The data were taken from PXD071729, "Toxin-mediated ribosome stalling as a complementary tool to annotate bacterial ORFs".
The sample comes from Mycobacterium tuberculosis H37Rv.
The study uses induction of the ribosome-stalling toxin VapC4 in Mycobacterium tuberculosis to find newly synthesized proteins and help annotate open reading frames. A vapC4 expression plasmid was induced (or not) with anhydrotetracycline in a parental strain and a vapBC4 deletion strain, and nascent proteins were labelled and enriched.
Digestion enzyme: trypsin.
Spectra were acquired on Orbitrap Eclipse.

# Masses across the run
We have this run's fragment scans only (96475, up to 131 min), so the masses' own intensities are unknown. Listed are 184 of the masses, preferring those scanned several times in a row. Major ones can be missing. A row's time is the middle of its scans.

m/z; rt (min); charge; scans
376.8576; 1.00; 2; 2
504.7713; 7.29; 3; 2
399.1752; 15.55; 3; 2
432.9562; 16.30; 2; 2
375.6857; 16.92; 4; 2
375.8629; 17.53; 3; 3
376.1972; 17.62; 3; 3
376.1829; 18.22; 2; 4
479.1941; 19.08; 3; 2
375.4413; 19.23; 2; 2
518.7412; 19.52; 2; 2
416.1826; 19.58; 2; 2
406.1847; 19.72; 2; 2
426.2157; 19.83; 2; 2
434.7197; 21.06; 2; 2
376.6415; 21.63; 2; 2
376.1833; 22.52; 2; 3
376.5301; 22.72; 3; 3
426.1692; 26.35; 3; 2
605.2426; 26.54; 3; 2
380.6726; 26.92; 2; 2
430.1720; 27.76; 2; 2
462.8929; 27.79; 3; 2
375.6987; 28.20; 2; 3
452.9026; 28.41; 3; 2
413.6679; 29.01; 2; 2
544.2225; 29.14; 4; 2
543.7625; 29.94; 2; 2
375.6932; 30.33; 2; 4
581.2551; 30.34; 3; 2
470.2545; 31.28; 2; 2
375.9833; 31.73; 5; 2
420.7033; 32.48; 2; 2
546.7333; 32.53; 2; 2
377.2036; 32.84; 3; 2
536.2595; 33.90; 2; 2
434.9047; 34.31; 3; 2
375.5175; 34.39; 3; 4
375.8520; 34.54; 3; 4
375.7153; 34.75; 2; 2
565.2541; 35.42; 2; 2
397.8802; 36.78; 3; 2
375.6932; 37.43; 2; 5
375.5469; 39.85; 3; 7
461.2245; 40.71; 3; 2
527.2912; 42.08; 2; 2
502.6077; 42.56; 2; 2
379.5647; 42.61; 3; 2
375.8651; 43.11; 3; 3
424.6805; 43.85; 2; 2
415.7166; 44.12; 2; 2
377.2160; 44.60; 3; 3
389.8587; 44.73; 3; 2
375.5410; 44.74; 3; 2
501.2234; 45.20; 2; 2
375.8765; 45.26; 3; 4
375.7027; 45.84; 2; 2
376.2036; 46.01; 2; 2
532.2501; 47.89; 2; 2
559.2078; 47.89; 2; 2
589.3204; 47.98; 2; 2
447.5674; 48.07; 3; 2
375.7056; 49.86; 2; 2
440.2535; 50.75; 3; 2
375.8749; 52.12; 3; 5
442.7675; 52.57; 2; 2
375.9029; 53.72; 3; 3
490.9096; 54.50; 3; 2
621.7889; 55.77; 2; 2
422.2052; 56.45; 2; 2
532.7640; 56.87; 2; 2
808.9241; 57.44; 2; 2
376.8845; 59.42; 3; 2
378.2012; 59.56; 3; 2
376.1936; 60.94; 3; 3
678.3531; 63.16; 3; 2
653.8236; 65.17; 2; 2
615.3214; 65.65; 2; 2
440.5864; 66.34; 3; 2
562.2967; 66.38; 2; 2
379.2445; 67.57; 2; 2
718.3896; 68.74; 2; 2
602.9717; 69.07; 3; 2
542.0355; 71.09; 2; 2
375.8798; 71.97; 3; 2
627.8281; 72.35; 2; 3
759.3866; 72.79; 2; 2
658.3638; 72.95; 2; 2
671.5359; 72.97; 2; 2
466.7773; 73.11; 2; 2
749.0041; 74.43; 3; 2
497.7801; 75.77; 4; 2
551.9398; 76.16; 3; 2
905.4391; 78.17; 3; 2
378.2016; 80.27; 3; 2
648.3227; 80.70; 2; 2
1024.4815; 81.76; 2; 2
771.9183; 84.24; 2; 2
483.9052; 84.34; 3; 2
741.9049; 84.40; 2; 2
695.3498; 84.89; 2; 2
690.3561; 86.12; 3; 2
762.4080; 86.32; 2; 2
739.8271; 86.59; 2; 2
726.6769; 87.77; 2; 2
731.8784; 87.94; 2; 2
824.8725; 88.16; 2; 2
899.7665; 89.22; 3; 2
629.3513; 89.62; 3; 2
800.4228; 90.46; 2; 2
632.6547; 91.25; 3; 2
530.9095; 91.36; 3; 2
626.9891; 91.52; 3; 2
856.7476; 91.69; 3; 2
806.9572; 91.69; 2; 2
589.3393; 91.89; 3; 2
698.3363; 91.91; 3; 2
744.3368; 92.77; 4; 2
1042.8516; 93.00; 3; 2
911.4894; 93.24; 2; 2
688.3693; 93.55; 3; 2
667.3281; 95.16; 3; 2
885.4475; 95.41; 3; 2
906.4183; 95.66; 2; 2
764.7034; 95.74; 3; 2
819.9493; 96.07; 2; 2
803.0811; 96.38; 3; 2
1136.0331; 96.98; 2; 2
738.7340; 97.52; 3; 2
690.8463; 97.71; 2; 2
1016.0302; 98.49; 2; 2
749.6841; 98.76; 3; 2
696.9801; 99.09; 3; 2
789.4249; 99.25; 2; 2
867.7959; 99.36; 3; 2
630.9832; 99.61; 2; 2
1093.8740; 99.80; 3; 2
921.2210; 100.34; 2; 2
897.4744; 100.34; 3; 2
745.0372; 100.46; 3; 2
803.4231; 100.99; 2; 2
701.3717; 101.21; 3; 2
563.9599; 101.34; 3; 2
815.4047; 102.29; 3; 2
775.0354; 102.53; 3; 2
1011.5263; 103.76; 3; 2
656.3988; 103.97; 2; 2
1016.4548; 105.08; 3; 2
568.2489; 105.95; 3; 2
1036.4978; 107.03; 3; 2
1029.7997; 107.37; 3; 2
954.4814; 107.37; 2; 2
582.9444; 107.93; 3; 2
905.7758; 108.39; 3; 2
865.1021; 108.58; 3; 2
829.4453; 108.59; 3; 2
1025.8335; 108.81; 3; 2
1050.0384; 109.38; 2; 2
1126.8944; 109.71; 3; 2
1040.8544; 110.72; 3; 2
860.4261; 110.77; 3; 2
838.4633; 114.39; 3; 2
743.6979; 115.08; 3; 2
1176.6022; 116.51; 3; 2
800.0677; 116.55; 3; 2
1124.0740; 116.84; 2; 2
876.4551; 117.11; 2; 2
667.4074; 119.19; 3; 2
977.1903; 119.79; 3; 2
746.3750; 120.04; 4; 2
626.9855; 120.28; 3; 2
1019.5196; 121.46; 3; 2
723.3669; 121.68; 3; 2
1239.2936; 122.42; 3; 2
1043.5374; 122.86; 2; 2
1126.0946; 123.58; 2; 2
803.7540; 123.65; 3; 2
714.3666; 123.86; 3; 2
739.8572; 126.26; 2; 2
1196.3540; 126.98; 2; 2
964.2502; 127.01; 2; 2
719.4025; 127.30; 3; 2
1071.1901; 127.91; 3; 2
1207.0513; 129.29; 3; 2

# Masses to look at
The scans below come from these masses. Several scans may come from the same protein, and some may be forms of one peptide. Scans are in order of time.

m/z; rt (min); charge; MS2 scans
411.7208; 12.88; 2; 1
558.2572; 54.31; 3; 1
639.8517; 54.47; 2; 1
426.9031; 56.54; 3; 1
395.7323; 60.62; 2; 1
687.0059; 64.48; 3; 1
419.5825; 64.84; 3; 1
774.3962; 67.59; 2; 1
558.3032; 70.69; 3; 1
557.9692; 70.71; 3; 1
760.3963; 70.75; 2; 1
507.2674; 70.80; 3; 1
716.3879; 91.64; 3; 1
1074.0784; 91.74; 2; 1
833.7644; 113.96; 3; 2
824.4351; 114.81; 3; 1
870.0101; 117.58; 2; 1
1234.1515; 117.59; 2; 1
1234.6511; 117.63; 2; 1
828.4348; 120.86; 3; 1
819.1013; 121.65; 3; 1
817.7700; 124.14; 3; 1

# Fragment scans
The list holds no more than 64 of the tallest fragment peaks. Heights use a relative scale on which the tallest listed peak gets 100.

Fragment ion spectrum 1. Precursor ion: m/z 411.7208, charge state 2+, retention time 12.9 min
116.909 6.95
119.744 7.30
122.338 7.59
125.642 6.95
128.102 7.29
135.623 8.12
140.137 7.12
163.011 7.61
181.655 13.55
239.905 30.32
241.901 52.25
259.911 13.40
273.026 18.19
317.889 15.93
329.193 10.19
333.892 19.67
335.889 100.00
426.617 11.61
Leading candidate: AEHRPGR (very weak, 35%)
From: Alkyl hydroperoxide reductase Rv2159c (Rv2159c, O06218), if the peptide is right
Assignments:
y3 +PGR	329.193

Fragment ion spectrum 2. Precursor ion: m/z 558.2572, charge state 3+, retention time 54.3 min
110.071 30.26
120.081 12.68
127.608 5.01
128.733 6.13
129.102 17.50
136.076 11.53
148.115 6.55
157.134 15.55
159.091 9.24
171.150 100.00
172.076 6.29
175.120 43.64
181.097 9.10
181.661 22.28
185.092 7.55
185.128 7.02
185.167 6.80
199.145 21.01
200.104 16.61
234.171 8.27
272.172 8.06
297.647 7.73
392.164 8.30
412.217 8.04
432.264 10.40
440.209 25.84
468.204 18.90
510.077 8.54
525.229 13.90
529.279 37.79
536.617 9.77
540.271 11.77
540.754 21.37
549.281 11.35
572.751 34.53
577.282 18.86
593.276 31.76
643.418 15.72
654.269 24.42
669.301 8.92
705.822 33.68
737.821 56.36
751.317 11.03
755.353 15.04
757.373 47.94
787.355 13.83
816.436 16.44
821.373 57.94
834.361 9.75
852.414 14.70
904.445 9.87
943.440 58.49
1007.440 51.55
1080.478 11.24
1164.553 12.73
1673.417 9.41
Leading candidate: VVGSWHGEPMPM[+15.9949]SSR (moderate, 80%) or VVGSWHGEPM[+15.9949]PMSSR (very weak, 15%)
The doubt is over which residue is modified.
From: Alkyl hydroperoxide reductase Rv2159c (Rv2159c, O06218)
Assignments under the best match:
y1 +R	175.120
y5	593.276
y7 +PM	821.373
y9 +GE	1007.440
y10++ +H	572.751
y13++ +GSW	737.821
y14++ +V	787.355
b2 +VV	199.145
b5 +GSW	529.279
b8 +HGE	852.414
b10++ +PM	540.754
y7-CH4SO	757.373
y9-CH4SO	943.440
y13-CH4SO++	705.822
y14-CH4SO++	755.353
a2	171.150
int GSWH	468.204
immonium H	110.071
immonium W	159.091

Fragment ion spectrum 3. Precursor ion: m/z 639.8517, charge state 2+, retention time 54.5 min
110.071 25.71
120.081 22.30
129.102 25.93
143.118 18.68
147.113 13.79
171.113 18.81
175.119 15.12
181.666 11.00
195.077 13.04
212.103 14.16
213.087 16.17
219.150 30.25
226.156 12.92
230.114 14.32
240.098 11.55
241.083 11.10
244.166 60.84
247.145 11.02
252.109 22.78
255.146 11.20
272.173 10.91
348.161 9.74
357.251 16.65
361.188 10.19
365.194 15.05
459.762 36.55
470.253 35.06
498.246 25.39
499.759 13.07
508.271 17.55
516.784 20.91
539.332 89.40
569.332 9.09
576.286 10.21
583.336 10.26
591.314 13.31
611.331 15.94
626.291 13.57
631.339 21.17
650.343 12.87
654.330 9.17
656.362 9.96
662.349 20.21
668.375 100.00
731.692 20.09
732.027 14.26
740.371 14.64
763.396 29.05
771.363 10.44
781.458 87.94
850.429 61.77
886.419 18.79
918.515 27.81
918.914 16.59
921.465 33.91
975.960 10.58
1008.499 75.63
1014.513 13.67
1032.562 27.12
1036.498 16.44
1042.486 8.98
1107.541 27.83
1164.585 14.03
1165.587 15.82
Leading candidate: FVNHIEPVAPR (very strong, 99%)
From: Alkyl hydroperoxide reductase Rv2159c (Rv2159c, O06218)
Assignments:
y1 +R	175.119
y2 +P	272.173
y5 +PVA	539.332
y6 +E	668.375
y7 +I	781.458
y8 +H	918.515
y8++	459.762
y9 +N	1032.562
y9++	516.784
b2 +FV	247.145
b3 +N	361.188
b4 +H	498.246
b5 +I	611.331
b6 +E	740.371
y2-NH3	255.146
y9-NH3++	508.271
a2	219.150
a4	470.253
a5	583.336
p-NH3++	631.339
int NH	252.109
int NHI	365.194
immonium H	110.071
immonium F	120.081
Probably co-isolated: IGVSASTASESIR, charge 2, m/z 639.34; its peaks: b2 171.113, y5 591.314, y6 662.349, y7 763.396, y8 850.429, y9 921.465, y10 1008.499, y12 1164.585

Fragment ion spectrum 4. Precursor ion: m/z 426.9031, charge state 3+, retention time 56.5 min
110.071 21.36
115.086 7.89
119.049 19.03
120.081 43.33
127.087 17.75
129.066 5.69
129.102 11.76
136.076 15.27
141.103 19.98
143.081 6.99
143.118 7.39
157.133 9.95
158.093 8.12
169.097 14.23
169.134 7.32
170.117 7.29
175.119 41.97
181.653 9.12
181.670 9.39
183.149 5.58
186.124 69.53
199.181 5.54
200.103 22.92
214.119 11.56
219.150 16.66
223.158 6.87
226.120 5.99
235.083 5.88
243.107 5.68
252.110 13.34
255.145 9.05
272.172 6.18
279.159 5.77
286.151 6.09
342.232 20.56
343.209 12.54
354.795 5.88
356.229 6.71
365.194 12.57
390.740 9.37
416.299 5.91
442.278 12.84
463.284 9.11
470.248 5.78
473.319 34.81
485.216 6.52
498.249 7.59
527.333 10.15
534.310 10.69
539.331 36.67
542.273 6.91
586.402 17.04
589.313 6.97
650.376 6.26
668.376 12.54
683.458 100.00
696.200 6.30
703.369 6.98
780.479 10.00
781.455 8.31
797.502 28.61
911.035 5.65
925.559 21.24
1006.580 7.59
The same neutral mass as scan 3, in a different charge state, but 2 min later. Recurring here: scan 3's b4, y1, y2, y5, y6 and y7.
Leading candidate: FVNHIEPVAPR (very strong, 99%)
From: Alkyl hydroperoxide reductase Rv2159c (Rv2159c, O06218)
Assignments:
y1 +R	175.119
y2 +P	272.172
y3 +A	343.209
y4 +V	442.278
y5 +P	539.331
y6 +E	668.376
y7 +I	781.455
b4	498.249
y1-NH3	158.093
y2-NH3	255.145
a2	219.150
a4	470.248
int NHI	365.194
immonium H	110.071
immonium F	120.081

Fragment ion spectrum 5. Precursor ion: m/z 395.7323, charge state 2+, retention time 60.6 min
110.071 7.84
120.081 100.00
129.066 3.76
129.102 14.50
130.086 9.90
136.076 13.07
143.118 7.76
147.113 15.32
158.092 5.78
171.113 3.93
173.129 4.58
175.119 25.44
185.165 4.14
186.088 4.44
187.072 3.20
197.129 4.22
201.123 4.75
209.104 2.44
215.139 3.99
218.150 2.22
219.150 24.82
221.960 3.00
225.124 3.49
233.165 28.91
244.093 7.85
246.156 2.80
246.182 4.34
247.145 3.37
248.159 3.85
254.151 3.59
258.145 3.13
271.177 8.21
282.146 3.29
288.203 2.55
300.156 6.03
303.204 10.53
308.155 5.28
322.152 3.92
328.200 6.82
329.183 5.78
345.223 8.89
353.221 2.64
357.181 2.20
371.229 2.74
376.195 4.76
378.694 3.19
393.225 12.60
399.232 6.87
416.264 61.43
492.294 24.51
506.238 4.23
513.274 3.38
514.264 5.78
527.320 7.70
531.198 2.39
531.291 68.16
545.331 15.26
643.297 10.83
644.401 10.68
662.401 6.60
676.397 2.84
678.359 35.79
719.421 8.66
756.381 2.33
Leading candidate: AGGLVFAR (very strong, 99%)
From: Alkyl hydroperoxide reductase Rv2159c (Rv2159c, O06218)
Assignments:
y1 +R	175.119
y2 +A	246.156
y3 +F	393.225
y4 +V	492.294
y6 +GL	662.401
y7 +G	719.421
b2 +AG	129.066
b3 +G	186.088
y3-NH3	376.195
a3	158.092
immonium F	120.081

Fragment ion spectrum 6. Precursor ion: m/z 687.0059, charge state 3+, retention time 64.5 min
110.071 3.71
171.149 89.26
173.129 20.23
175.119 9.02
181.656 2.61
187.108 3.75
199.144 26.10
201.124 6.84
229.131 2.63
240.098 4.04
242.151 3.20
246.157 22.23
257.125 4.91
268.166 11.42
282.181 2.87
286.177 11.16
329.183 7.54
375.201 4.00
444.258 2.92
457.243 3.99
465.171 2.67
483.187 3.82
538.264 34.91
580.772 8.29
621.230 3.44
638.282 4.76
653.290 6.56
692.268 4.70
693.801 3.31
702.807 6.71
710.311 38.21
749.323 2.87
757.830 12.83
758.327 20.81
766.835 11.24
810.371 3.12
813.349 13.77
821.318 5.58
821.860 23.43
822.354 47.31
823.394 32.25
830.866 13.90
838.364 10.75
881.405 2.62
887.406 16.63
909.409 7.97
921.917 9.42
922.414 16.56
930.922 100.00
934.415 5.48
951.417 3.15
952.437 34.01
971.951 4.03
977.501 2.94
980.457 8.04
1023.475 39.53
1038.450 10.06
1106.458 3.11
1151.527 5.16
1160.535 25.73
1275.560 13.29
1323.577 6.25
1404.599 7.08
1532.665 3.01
Leading candidate: WTNEHTAELPADLHAPTR (weak, 60%)
From: Alkyl hydroperoxide reductase Rv2159c (Rv2159c, O06218), if the peptide is right
Assignments:
y1 +R	175.119
y4 +APT	444.258
y9	977.501
b7-H2O	822.354
immonium H	110.071
Probably co-isolated: VVSLQQEDHAELGDYEAR, charge 3, m/z 687.00; its peaks: b2 199.144, y2 246.157, b3 286.177, y3 375.201, y4 538.264, y5 653.290, y6 710.311, y7 823.394, y8 952.437, y9 1023.475, y10 1160.535, y11 1275.560, y12 1404.599, y13 1532.665

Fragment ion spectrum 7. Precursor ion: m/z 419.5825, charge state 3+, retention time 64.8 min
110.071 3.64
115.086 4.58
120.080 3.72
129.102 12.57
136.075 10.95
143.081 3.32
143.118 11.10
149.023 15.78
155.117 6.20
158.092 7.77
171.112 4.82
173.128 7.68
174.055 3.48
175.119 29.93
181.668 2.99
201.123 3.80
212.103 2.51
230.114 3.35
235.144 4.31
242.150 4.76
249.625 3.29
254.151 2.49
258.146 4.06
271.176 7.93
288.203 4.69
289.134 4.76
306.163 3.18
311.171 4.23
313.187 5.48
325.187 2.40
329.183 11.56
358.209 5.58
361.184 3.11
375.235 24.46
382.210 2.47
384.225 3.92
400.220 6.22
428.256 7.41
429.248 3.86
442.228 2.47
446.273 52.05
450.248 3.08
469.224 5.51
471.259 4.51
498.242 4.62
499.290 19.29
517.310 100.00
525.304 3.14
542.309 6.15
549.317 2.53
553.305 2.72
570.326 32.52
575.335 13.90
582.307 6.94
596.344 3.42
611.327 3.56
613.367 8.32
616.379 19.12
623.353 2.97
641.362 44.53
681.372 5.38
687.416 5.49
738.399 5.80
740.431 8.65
Leading candidate: KEAVAAAVAASLR (very strong, 99%)
From: Alkyl hydroperoxide reductase Rv2159c (Rv2159c, O06218)
Assignments:
y1 +R	175.119
y2 +L	288.203
y3 +S	375.235
y4 +A	446.273
y5 +A	517.310
y6 +V	616.379
y7 +A	687.416
b2 +KE	258.146
b3 +A	329.183
b5 +VA	499.290
b6 +A	570.326
b7 +A	641.362
b8 +V	740.431
y1-NH3	158.092
y2-NH3	271.176
y3-NH3	358.209
y4-NH3	429.248
b3-H2O	311.171
b7-H2O	623.353
a7	613.367
int AA-CO	115.086
int AA	143.081
int AV-CO	143.118
int AV	171.112
int SL-CO	173.128
int SL	201.123
int AAS-H2O	212.103
int AAS	230.114
int AVA	242.150
int AVAA	313.187

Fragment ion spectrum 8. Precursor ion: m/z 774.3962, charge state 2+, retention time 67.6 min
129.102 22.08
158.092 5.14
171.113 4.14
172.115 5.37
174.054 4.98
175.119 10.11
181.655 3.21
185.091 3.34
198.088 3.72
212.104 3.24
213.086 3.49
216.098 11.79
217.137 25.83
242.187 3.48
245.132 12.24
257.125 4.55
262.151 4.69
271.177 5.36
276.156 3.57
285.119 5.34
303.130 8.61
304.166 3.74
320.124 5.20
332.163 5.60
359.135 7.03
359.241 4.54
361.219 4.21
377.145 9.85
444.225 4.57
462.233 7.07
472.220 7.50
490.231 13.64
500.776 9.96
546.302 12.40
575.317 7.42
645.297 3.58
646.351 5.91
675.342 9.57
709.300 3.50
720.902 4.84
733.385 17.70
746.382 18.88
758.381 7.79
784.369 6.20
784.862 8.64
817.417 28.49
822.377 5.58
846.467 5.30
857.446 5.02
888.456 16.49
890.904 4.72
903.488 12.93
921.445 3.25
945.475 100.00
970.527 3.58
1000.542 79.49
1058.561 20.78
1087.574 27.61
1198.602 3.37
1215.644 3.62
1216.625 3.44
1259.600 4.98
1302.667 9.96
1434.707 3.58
Leading candidate: IGTW[+31.9898]IGAAAEGQVSR (strong, 90%)
From: Alkyl hydroperoxide reductase Rv2159c (Rv2159c, O06218)
Assignments:
y1 +R	175.119
y2 +S	262.151
y3 +V	361.219
y5 +GQ	546.302
y6 +E	675.342
y7 +A	746.382
y8 +A	817.417
y9 +A	888.456
y10 +G	945.475
y11 +I	1058.561
y14 +GTW[+31.9898]	1434.707
b2 +IG	171.113
b4 +TW[+31.9898]	490.231
y1-NH3	158.092
y12-NH3	1259.600
b4-H2O	472.220
a4	462.233
int GTW[+31.9898]-H2O	359.135
int GTW[+31.9898]	377.145

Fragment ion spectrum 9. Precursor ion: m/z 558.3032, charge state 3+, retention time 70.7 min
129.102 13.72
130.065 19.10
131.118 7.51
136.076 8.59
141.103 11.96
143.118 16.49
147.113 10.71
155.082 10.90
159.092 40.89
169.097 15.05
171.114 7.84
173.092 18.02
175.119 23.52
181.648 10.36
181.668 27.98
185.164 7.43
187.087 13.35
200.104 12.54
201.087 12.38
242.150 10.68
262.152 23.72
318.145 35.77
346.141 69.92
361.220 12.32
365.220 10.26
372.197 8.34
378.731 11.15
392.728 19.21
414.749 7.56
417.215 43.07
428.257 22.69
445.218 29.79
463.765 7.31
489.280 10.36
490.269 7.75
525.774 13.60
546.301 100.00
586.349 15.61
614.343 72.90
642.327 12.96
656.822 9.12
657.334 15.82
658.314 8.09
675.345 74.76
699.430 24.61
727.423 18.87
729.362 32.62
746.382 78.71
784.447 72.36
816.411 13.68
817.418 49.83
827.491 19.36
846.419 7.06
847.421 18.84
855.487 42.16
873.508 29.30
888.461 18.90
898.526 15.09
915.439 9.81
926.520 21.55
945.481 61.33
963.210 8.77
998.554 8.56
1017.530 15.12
Leading candidate: RIGTWIGAAAEGQVSR selected as M+1 (very strong, 99%)
From: Alkyl hydroperoxide reductase Rv2159c (Rv2159c, O06218)
Assignments:
y1 +R	175.119
y2 +S	262.152
y3 +V	361.220
y4 +Q	489.280
y5 +G	546.301
y6 +E	675.345
y7 +A	746.382
y8 +A	817.418
y9 +A	888.461
y10 +G	945.481
b5	614.343
b6 +I	727.423
b7 +G	784.447
b7++	392.728
b8 +A	855.487
b9 +A	926.520
b9++	463.765
y6-H2O	657.334
y6-NH3	658.314
a5	586.349
a6	699.430
a8	827.491
a9	898.526
int IG-CO	143.118
int IG	171.114
int AE-CO	173.092
int GAA	200.104
int AE	201.087
int IGA	242.150
immonium W	159.092

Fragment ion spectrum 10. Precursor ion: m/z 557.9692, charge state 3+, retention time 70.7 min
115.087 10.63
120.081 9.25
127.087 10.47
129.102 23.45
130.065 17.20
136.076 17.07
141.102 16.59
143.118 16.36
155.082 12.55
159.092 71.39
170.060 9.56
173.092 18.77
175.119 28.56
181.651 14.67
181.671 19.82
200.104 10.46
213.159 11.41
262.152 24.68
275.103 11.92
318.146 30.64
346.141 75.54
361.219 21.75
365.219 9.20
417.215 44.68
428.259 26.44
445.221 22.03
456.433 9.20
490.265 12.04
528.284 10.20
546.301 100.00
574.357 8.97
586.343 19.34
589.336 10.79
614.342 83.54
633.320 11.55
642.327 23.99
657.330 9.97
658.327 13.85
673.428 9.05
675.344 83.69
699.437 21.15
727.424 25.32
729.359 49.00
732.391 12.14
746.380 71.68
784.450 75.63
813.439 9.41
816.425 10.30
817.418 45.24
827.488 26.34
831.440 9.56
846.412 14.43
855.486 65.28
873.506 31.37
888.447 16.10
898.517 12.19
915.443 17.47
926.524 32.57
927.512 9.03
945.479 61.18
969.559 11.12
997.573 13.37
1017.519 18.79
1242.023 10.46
Relative to scan 8, this peptide measures about 124.11 Da heavier. Shared peaks include scan 8's y2, y3, y5, y6, y7, y8, y9 and y10. Shifted by that mass: that scan's b4 to 614.342 (b5 here).
Leading candidate: RIGTWIGAAAEGQVSR (very strong, 99%)
From: Alkyl hydroperoxide reductase Rv2159c (Rv2159c, O06218)
Assignments:
y1 +R	175.119
y2 +S	262.152
y3 +V	361.219
y5 +GQ	546.301
y6 +E	675.344
y7 +A	746.380
y8 +A	817.418
y9 +A	888.447
y10 +G	945.479
b4	428.259
b5 +W	614.342
b6 +I	727.424
b7 +G	784.450
b8 +A	855.486
b9 +A	926.524
y5-H2O	528.284
y6-H2O	657.330
y7-NH3	729.359
b2-NH3++	127.087
a8	827.488
int GAA	200.104
immonium W	159.092

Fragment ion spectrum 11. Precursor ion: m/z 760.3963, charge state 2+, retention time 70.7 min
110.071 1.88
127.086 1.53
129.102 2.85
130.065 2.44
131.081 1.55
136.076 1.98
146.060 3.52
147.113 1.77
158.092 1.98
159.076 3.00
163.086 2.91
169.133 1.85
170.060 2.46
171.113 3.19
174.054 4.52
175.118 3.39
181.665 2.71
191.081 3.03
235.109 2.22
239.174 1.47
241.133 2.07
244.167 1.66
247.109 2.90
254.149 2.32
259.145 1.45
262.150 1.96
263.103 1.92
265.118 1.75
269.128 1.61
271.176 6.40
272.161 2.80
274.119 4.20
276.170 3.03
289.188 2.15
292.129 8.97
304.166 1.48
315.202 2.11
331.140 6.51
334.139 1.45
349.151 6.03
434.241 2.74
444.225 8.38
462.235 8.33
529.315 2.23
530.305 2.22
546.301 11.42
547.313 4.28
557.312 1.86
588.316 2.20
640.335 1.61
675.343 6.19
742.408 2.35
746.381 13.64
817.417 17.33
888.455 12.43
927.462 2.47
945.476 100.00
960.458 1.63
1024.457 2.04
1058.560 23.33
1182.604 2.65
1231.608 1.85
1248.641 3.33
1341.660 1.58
Against scan 8, the neutral mass is about 28.00 Da lighter. Recurring here: scan 8's y2, y5, y6, y7, y8, y9, y10 and y11. Shifted by that mass: that scan's b4 to 462.235.
Leading candidate: IGTW[+3.9949]IGAAAEGQVSR (strong, 90%)
From: Alkyl hydroperoxide reductase Rv2159c (Rv2159c, O06218)
Assignments:
y1 +R	175.118
y2 +S	262.150
y5 +GQV	546.301
y6 +E	675.343
y7 +A	746.381
y8 +A	817.417
y9 +A	888.455
y10 +G	945.476
y11 +I	1058.560
y12 +W[+3.9949]	1248.641
b2 +IG	171.113
b3 +T	272.161
b4 +W[+3.9949]	462.235
y1-NH3	158.092
y10-H2O	927.462
y12-NH3	1231.608
b3-H2O	254.149
b4-H2O	444.225
b5-H2O	557.312
a3	244.167
a4	434.241
int GT-CO	131.081
int GT	159.076
int TW[+3.9949]-H2O	274.119
int W[+3.9949]I-CO	276.170
int TW[+3.9949]	292.129
int W[+3.9949]I	304.166
int GTW[+3.9949]-H2O	331.140
int GTW[+3.9949]	349.151

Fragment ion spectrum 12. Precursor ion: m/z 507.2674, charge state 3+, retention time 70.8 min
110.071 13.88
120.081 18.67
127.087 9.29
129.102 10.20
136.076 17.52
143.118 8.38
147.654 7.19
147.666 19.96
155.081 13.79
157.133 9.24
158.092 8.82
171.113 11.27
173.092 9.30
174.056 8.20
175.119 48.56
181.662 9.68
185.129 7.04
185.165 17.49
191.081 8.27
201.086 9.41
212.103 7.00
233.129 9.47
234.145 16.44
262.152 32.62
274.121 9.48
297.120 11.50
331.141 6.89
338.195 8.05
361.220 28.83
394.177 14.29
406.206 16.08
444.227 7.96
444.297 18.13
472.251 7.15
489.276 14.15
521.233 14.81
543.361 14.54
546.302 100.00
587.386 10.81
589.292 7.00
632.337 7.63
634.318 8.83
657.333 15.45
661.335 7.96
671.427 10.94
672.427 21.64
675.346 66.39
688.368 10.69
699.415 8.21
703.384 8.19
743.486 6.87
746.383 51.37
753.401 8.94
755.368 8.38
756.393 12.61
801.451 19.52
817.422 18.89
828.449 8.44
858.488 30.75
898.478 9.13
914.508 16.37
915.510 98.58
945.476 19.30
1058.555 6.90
Same neutral mass as scan 11, in a different charge state and at about the same time. Shared peaks include that scan's y1, y2, y5, y6, y7, y8, y10 and y11.
Leading candidate: IGTW[+3.9949]IGAAAEGQVSR (strong, 85%)
From: Alkyl hydroperoxide reductase Rv2159c (Rv2159c, O06218)
Assignments:
y1 +R	175.119
y2 +S	262.152
y3 +V	361.220
y4 +Q	489.276
y5 +G	546.302
y6 +E	675.346
y7 +A	746.383
y8 +A	817.422
y10 +GA	945.476
y11 +I	1058.555
b2 +IG	171.113
b6	632.337
b7 +A	703.384
y1-NH3	158.092
y4-NH3	472.251
y6-H2O	657.333
b4-H2O	444.227
b8-H2O	756.393
a2	143.118
int AE-CO	173.092
int AE	201.086

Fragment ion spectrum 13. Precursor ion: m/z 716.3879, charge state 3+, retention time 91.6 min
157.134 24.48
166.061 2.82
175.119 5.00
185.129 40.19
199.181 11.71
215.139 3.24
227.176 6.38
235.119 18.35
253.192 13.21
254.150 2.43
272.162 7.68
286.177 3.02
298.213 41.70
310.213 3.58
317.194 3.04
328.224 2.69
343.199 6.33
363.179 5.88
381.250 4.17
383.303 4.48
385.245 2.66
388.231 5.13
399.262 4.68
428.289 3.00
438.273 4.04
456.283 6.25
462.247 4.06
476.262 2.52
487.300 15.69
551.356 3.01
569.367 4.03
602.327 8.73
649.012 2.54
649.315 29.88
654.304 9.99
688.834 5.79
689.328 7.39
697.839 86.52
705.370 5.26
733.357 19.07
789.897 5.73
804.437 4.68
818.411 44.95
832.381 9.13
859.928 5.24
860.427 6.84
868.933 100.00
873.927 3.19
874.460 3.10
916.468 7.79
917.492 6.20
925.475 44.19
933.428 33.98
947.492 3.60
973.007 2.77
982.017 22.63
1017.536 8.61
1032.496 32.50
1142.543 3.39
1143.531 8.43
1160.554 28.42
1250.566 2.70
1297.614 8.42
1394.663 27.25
Leading candidate: LALLTGLAPHQVTDDDVAAAR (very strong, 99%)
From: Alkyl hydroperoxide reductase Rv2159c (Rv2159c, O06218)
Assignments:
y1 +R	175.119
y3 +AA	317.194
y4 +A	388.231
y5 +V	487.300
y6 +D	602.327
y8 +DD	832.381
y9 +T	933.428
y10 +V	1032.496
y11 +Q	1160.554
y12 +H	1297.614
y12++	649.315
y13 +P	1394.663
y13++	697.839
y14++ +A	733.357
y15++ +L	789.897
y16++ +G	818.411
y17++ +T	868.933
y18++ +L	925.475
y19++ +L	982.017
y20++ +A	1017.536
b2 +LA	185.129
b3 +L	298.213
b6 +LTG	569.367
y11-H2O	1142.543
y11-NH3	1143.531
y13-H2O++	688.834
y13-NH3++	689.328
y17-H2O++	859.928
y17-NH3++	860.427
y18-H2O++	916.468
y19-H2O++	973.007
b6-H2O	551.356
a2	157.134
int LL-CO	199.181
int LT	215.139
int LL	227.176
int PH	235.119
int LTG-H2O	254.150
int LTG	272.162
int LLT-H2O	310.213
int LLT	328.224
int TGLA	343.199
int PHQ	363.179
int LLTG	385.245
int ALLT	399.262
int PHQV	462.247

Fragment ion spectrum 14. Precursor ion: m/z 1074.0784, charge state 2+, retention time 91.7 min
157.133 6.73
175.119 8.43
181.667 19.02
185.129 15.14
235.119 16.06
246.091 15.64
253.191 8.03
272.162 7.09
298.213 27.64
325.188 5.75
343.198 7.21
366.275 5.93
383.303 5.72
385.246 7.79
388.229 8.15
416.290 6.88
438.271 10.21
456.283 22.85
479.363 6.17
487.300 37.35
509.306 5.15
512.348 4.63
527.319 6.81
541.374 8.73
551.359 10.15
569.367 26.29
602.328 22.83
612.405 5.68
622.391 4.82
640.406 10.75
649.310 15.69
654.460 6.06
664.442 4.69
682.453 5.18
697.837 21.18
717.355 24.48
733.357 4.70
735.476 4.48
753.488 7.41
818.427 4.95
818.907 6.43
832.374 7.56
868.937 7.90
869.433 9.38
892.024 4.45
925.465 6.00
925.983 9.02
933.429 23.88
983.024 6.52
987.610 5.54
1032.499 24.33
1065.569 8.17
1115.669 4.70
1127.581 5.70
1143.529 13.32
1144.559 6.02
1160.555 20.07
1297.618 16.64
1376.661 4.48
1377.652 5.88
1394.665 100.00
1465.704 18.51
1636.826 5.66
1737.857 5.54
Same neutral mass as scan 13, in a different charge state and at about the same time. Recurring here: that scan's y11, y12, y12++, y13, y13++, y14++, y17++ and y18++.
Leading candidate: LALLTGLAPHQVTDDDVAAAR (very strong, 99%)
From: Alkyl hydroperoxide reductase Rv2159c (Rv2159c, O06218)
Assignments:
y1 +R	175.119
y4 +AAA	388.229
y5 +V	487.300
y6 +D	602.328
y7 +D	717.355
y8 +D	832.374
y9 +T	933.429
y10 +V	1032.499
y11 +Q	1160.555
y12 +H	1297.618
y12++	649.310
y13 +P	1394.665
y13++	697.837
y14 +A	1465.704
y14++	733.357
y17++ +TGL	868.937
y18++ +L	925.465
b2 +LA	185.129
b3 +L	298.213
b5 +LT	512.348
b6 +G	569.367
b7 +L	682.453
b8 +A	753.488
b10 +PH	987.610
b11 +Q	1115.669
y11-NH3	1143.529
y13-H2O	1376.661
y13-NH3	1377.652
b6-H2O	551.359
b7-H2O	664.442
b8-H2O	735.476
a2	157.133
a6	541.374
a7	654.460
p-NH3++	1065.569
int PH	235.119
int LTG	272.162
int TGLA	343.198
int LLTG	385.246
y17++ iso1	869.433

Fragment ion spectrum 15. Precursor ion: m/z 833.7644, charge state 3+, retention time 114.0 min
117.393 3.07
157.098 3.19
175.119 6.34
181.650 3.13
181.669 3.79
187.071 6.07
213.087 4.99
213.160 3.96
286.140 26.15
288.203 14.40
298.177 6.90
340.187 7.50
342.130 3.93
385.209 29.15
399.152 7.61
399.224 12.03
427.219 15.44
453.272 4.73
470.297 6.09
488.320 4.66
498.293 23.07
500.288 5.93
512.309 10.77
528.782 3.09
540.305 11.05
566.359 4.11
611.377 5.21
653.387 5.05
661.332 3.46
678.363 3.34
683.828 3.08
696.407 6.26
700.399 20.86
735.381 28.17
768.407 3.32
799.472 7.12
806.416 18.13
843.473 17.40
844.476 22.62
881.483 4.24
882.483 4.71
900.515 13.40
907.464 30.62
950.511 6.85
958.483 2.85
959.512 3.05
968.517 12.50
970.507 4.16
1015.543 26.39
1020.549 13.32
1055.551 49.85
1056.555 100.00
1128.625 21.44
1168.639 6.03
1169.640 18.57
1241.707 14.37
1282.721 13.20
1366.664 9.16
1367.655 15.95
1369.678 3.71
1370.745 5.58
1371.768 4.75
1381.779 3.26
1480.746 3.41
Leading candidate: LPEPLAM[+15.9949]LSPDEGLLTAGW[+31.9898]ATLR (strong, 85%)
From: Alkyl hydroperoxide reductase Rv2159c (Rv2159c, O06218)
Assignments:
y1 +R	175.119
y2 +L	288.203
y5 +W[+31.9898]AT	678.363
y6 +G	735.381
y7 +A	806.416
y8 +T	907.464
y9 +L	1020.549
b3 +LPE	340.187
b7	768.407
b8 +L	881.483
b9 +S	968.517
b13	1366.664
y5-NH3	661.332
b9-H2O	950.511
int LSP	298.177
int PDE	342.130
int PDEG	399.152
b8 iso1	882.483

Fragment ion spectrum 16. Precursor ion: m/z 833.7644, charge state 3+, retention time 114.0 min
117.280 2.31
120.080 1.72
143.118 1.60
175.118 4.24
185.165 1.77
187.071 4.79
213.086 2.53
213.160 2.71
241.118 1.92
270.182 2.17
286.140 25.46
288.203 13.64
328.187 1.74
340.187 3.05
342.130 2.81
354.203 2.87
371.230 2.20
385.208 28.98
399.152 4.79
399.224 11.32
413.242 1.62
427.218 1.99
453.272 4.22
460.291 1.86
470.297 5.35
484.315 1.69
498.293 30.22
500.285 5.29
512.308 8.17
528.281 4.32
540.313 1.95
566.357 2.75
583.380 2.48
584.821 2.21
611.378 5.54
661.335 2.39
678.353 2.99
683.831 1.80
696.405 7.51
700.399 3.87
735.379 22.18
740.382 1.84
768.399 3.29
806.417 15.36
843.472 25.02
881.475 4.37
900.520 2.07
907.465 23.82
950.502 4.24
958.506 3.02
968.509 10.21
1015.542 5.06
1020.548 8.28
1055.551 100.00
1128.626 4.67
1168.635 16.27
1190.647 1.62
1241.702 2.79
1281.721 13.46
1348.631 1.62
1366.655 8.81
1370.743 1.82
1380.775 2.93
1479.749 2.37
Same precursor as scan 15 and at about the same time. Recurring here: scan 15's b13, y1, y2, y5, y6, y7, y8 and y9.
Leading candidate: LPEPLAM[+15.9949]LSPDEGLLTAGW[+31.9898]ATLR (strong, 90%)
From: Alkyl hydroperoxide reductase Rv2159c (Rv2159c, O06218)
Assignments:
y1 +R	175.118
y2 +L	288.203
y4 +AT	460.291
y5 +W[+31.9898]	678.353
y6 +G	735.379
y7 +A	806.417
y8 +T	907.465
y9 +L	1020.548
y11 +GL	1190.647
b3 +LPE	340.187
b7	768.399
b8 +L	881.475
b9 +S	968.509
b13	1366.655
b14 +L	1479.749
y5-NH3	661.335
b9-H2O	950.502
b13-H2O	1348.631
int PDE	342.130
int PDEG	399.152
int EGLL	413.242

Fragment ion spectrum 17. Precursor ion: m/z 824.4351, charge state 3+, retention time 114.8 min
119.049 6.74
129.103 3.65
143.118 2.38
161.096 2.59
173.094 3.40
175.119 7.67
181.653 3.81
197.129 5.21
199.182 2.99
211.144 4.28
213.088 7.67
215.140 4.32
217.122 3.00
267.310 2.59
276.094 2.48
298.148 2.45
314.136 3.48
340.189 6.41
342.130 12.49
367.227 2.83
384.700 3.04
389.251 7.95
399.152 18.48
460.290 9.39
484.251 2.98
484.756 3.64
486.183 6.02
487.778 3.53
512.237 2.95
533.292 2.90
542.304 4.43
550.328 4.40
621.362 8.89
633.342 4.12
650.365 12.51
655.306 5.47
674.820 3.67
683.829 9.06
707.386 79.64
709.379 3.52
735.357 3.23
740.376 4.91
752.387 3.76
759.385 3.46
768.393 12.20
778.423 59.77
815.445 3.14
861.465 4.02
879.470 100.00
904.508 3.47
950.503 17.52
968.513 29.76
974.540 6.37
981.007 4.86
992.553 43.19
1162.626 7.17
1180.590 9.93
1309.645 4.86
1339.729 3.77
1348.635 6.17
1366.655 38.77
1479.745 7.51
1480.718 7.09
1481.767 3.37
Compared with scan 15, the neutral mass is about 27.99 Da lighter. Shared peaks include that scan's b3, b7, b9, b13 and y1. Moved by the same mass: scan 15's y5 to 650.365, y6 to 707.386, y7 to 778.423, y8 to 879.470, y9 to 992.553.
Leading candidate: LPEPLAM[+15.9949]LSPDEGLLTAGW[+3.9949]ATLR (strong, 90%)
From: Alkyl hydroperoxide reductase Rv2159c (Rv2159c, O06218)
Assignments:
y1 +R	175.119
y3 +TL	389.251
y4 +A	460.290
y5 +W[+3.9949]	650.365
y6 +G	707.386
y7 +A	778.423
y8 +T	879.470
y9 +L	992.553
y14++	752.387
b2 +LP	211.144
b3 +E	340.189
b5 +PL	550.328
b6 +A	621.362
b7 +M[+15.9949]	768.393
b9 +LS	968.513
b11 +PD	1180.590
b12 +E	1309.645
b13 +G	1366.655
b14 +L	1479.745
y5-NH3	633.342
y8-H2O	861.465
y9-H2O	974.540
y9-H2O++	487.778
b9-H2O	950.503
b13-H2O	1348.635
int TA	173.094
int LT-H2O	197.129
int PD	213.088
int LT	215.140
int PDE	342.130
int PDEG	399.152
int PDEGL	512.237
int PLAM[+15.9949]L	542.304

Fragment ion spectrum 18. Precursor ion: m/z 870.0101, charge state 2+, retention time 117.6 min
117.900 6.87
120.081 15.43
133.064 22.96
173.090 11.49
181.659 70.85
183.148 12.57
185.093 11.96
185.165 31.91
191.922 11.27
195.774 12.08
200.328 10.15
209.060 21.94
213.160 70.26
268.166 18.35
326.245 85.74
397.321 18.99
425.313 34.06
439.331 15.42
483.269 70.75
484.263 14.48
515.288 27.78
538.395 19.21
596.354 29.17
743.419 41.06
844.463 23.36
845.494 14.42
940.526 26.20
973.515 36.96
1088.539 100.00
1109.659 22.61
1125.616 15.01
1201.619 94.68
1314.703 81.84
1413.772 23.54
Leading candidate: LVLVLLDETFLPGGPR (very strong, 99%)
From: Alkyl hydroperoxide reductase Rv2159c (Rv2159c, O06218)
Assignments:
y5	483.269
y6 +L	596.354
y7 +F	743.419
y8 +T	844.463
y9 +E	973.515
y10 +D	1088.539
y11 +L	1201.619
y12 +L	1314.703
y13 +V	1413.772
b2 +LV	213.160
b3 +L	326.245
b4 +V	425.313
b5 +L	538.395
a2	185.165
int LPG	268.166
int LVLL	439.331
immonium F	120.081

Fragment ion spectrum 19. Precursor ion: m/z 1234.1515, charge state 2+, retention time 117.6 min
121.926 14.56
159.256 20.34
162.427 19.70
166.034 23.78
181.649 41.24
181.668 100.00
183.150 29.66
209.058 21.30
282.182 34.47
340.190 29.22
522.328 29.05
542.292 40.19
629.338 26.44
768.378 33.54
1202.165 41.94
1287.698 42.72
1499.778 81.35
Leading candidate: LPEPLAM[+15.9949]LSPDEGLLTAGWATLR (weak, 60%)
From: Alkyl hydroperoxide reductase Rv2159c (Rv2159c, O06218), if the peptide is right
Assignments:
y12	1287.698
y14 +PD	1499.778
b3 +LPE	340.190
y5-NH3	629.338
a2	183.150
int PLA	282.182

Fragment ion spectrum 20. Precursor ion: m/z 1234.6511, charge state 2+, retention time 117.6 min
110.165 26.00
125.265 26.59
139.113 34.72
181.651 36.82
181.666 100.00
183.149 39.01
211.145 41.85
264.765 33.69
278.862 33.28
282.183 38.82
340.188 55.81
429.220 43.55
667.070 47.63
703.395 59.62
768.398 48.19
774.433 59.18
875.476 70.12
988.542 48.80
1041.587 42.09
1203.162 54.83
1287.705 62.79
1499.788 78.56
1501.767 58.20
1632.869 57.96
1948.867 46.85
Leading candidate: LPEPLAM[+15.9949]LSPDEGLLTAGWATLR selected as M+1 (strong, 90%)
From: Alkyl hydroperoxide reductase Rv2159c (Rv2159c, O06218)
Assignments:
y6	703.395
y7 +A	774.433
y8 +T	875.476
y12	1287.705
y14 +PD	1499.788
b2 +LP	211.145
b3 +E	340.188
b7	768.398
a2	183.149
int PLA	282.183
int PLAM[+15.9949]	429.220

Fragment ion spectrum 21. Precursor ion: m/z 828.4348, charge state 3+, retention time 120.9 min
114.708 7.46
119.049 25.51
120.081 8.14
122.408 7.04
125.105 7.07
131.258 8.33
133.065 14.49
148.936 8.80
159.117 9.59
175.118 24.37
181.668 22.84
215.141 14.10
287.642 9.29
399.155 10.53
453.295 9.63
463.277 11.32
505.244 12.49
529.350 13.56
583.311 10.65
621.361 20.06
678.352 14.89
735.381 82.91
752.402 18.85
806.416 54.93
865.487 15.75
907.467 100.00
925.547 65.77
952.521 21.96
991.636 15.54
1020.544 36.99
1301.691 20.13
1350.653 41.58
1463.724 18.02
Compared with scan 15, the neutral mass is about 15.99 Da lighter. Recurring here: scan 15's y1, y5, y6, y7, y8 and y9. Shifted by that mass: that scan's b7 to 752.402, b8 to 865.487, b9 to 952.521, b13 to 1350.653.
Leading candidate: LPEPLAMLSPDEGLLTAGW[+31.9898]ATLR (strong, 85%)
From: Alkyl hydroperoxide reductase Rv2159c (Rv2159c, O06218)
Assignments:
y1 +R	175.118
y5	678.352
y6 +G	735.381
y7 +A	806.416
y8 +T	907.467
y9 +L	1020.544
b6	621.361
b7 +M	752.402
b8 +L	865.487
b9 +S	952.521
b13	1350.653
b14 +L	1463.724
y12-H2O	1301.691
int LT	215.141

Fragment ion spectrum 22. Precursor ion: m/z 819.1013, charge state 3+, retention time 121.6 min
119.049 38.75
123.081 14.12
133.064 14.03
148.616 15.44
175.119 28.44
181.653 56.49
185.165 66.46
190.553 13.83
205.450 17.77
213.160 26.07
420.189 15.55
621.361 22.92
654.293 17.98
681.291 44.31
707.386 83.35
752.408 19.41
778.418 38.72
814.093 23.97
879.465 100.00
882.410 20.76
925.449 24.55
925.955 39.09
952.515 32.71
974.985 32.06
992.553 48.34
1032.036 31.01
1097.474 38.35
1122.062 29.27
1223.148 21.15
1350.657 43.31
Leading candidate: LPEPLAMLSPDEGLLTAGW[+3.9949]ATLR (very weak, 35%)
From: Alkyl hydroperoxide reductase Rv2159c (Rv2159c, O06218), if the peptide is right
Assignments:
y1 +R	175.119
y6	707.386
y7 +A	778.418
y8 +T	879.465
y9 +L	992.553
b6	621.361
b7 +M	752.408
b9 +LS	952.515
b13	1350.657
int TAGW[+3.9949]	420.189

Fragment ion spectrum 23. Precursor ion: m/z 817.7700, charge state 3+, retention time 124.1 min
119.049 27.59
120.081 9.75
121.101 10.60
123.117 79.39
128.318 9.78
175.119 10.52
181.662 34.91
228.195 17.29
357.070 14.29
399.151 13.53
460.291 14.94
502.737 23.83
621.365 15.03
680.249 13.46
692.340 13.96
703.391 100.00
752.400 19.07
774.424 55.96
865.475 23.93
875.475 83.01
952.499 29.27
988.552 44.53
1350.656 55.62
Compared with scan 21, this peptide measures about 31.99 Da lighter. The peaks in common include that scan's b6, b7, b8, b13 and y1. Shifted by that mass: scan 21's y6 to 703.391, y7 to 774.424, y8 to 875.475, y9 to 988.552.
Leading candidate: LPEPLAMLSPDEGLLTAGWATLR (very strong, 99%)
From: Alkyl hydroperoxide reductase Rv2159c (Rv2159c, O06218)
Assignments:
y1 +R	175.119
y4 +ATL	460.291
y6 +GW	703.391
y7 +A	774.424
y8 +T	875.475
y9 +L	988.552
b6	621.365
b7 +M	752.400
b8 +L	865.475
b9 +S	952.499
b13	1350.656
int PDEG	399.151

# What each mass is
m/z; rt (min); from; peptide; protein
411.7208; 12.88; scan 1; AEHRPGR (only a guess); Rv2159c, if the peptide is right
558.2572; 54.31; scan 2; VVGSWHGEPMPM[+15.9949]SSR (site uncertain); Rv2159c
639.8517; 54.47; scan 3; FVNHIEPVAPR; Rv2159c
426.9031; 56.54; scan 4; FVNHIEPVAPR; Rv2159c
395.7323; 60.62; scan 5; AGGLVFAR; Rv2159c
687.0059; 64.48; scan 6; WTNEHTAELPADLHAPTR (uncertain); Rv2159c, if the peptide is right
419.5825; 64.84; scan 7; KEAVAAAVAASLR; Rv2159c
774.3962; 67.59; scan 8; IGTW[+31.9898]IGAAAEGQVSR; Rv2159c
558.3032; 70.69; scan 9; RIGTWIGAAAEGQVSR selected as M+1; Rv2159c
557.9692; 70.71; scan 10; RIGTWIGAAAEGQVSR; Rv2159c
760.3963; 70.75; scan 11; IGTW[+3.9949]IGAAAEGQVSR; Rv2159c
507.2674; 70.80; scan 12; IGTW[+3.9949]IGAAAEGQVSR; Rv2159c
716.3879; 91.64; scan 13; LALLTGLAPHQVTDDDVAAAR; Rv2159c
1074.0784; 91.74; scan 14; LALLTGLAPHQVTDDDVAAAR; Rv2159c
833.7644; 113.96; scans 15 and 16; LPEPLAM[+15.9949]LSPDEGLLTAGW[+31.9898]ATLR; Rv2159c
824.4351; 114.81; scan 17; LPEPLAM[+15.9949]LSPDEGLLTAGW[+3.9949]ATLR; Rv2159c
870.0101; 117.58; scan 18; LVLVLLDETFLPGGPR; Rv2159c
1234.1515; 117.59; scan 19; LPEPLAM[+15.9949]LSPDEGLLTAGWATLR (uncertain); Rv2159c, if the peptide is right
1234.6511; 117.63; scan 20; LPEPLAM[+15.9949]LSPDEGLLTAGWATLR selected as M+1; Rv2159c
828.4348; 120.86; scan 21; LPEPLAMLSPDEGLLTAGW[+31.9898]ATLR; Rv2159c
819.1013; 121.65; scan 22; LPEPLAMLSPDEGLLTAGW[+3.9949]ATLR (only a guess); Rv2159c, if the peptide is right
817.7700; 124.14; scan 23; LPEPLAMLSPDEGLLTAGWATLR; Rv2159c

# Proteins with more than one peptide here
- Scans 2, 3, 4, 5, 7, 8, 9, 10, 11, 12, 13, 14, 15, 16, 17, 18, 20, 21 and 23: 9 peptides of Alkyl hydroperoxide reductase Rv2159c (Rv2159c, O06218). These scans cover residues 3-13, 33-55, 68-80, 157-172, 180-187, 248-262, 281-301 and 324-339 of its 344 residues. Scans 1, 6, 19 and 22 may belong here too.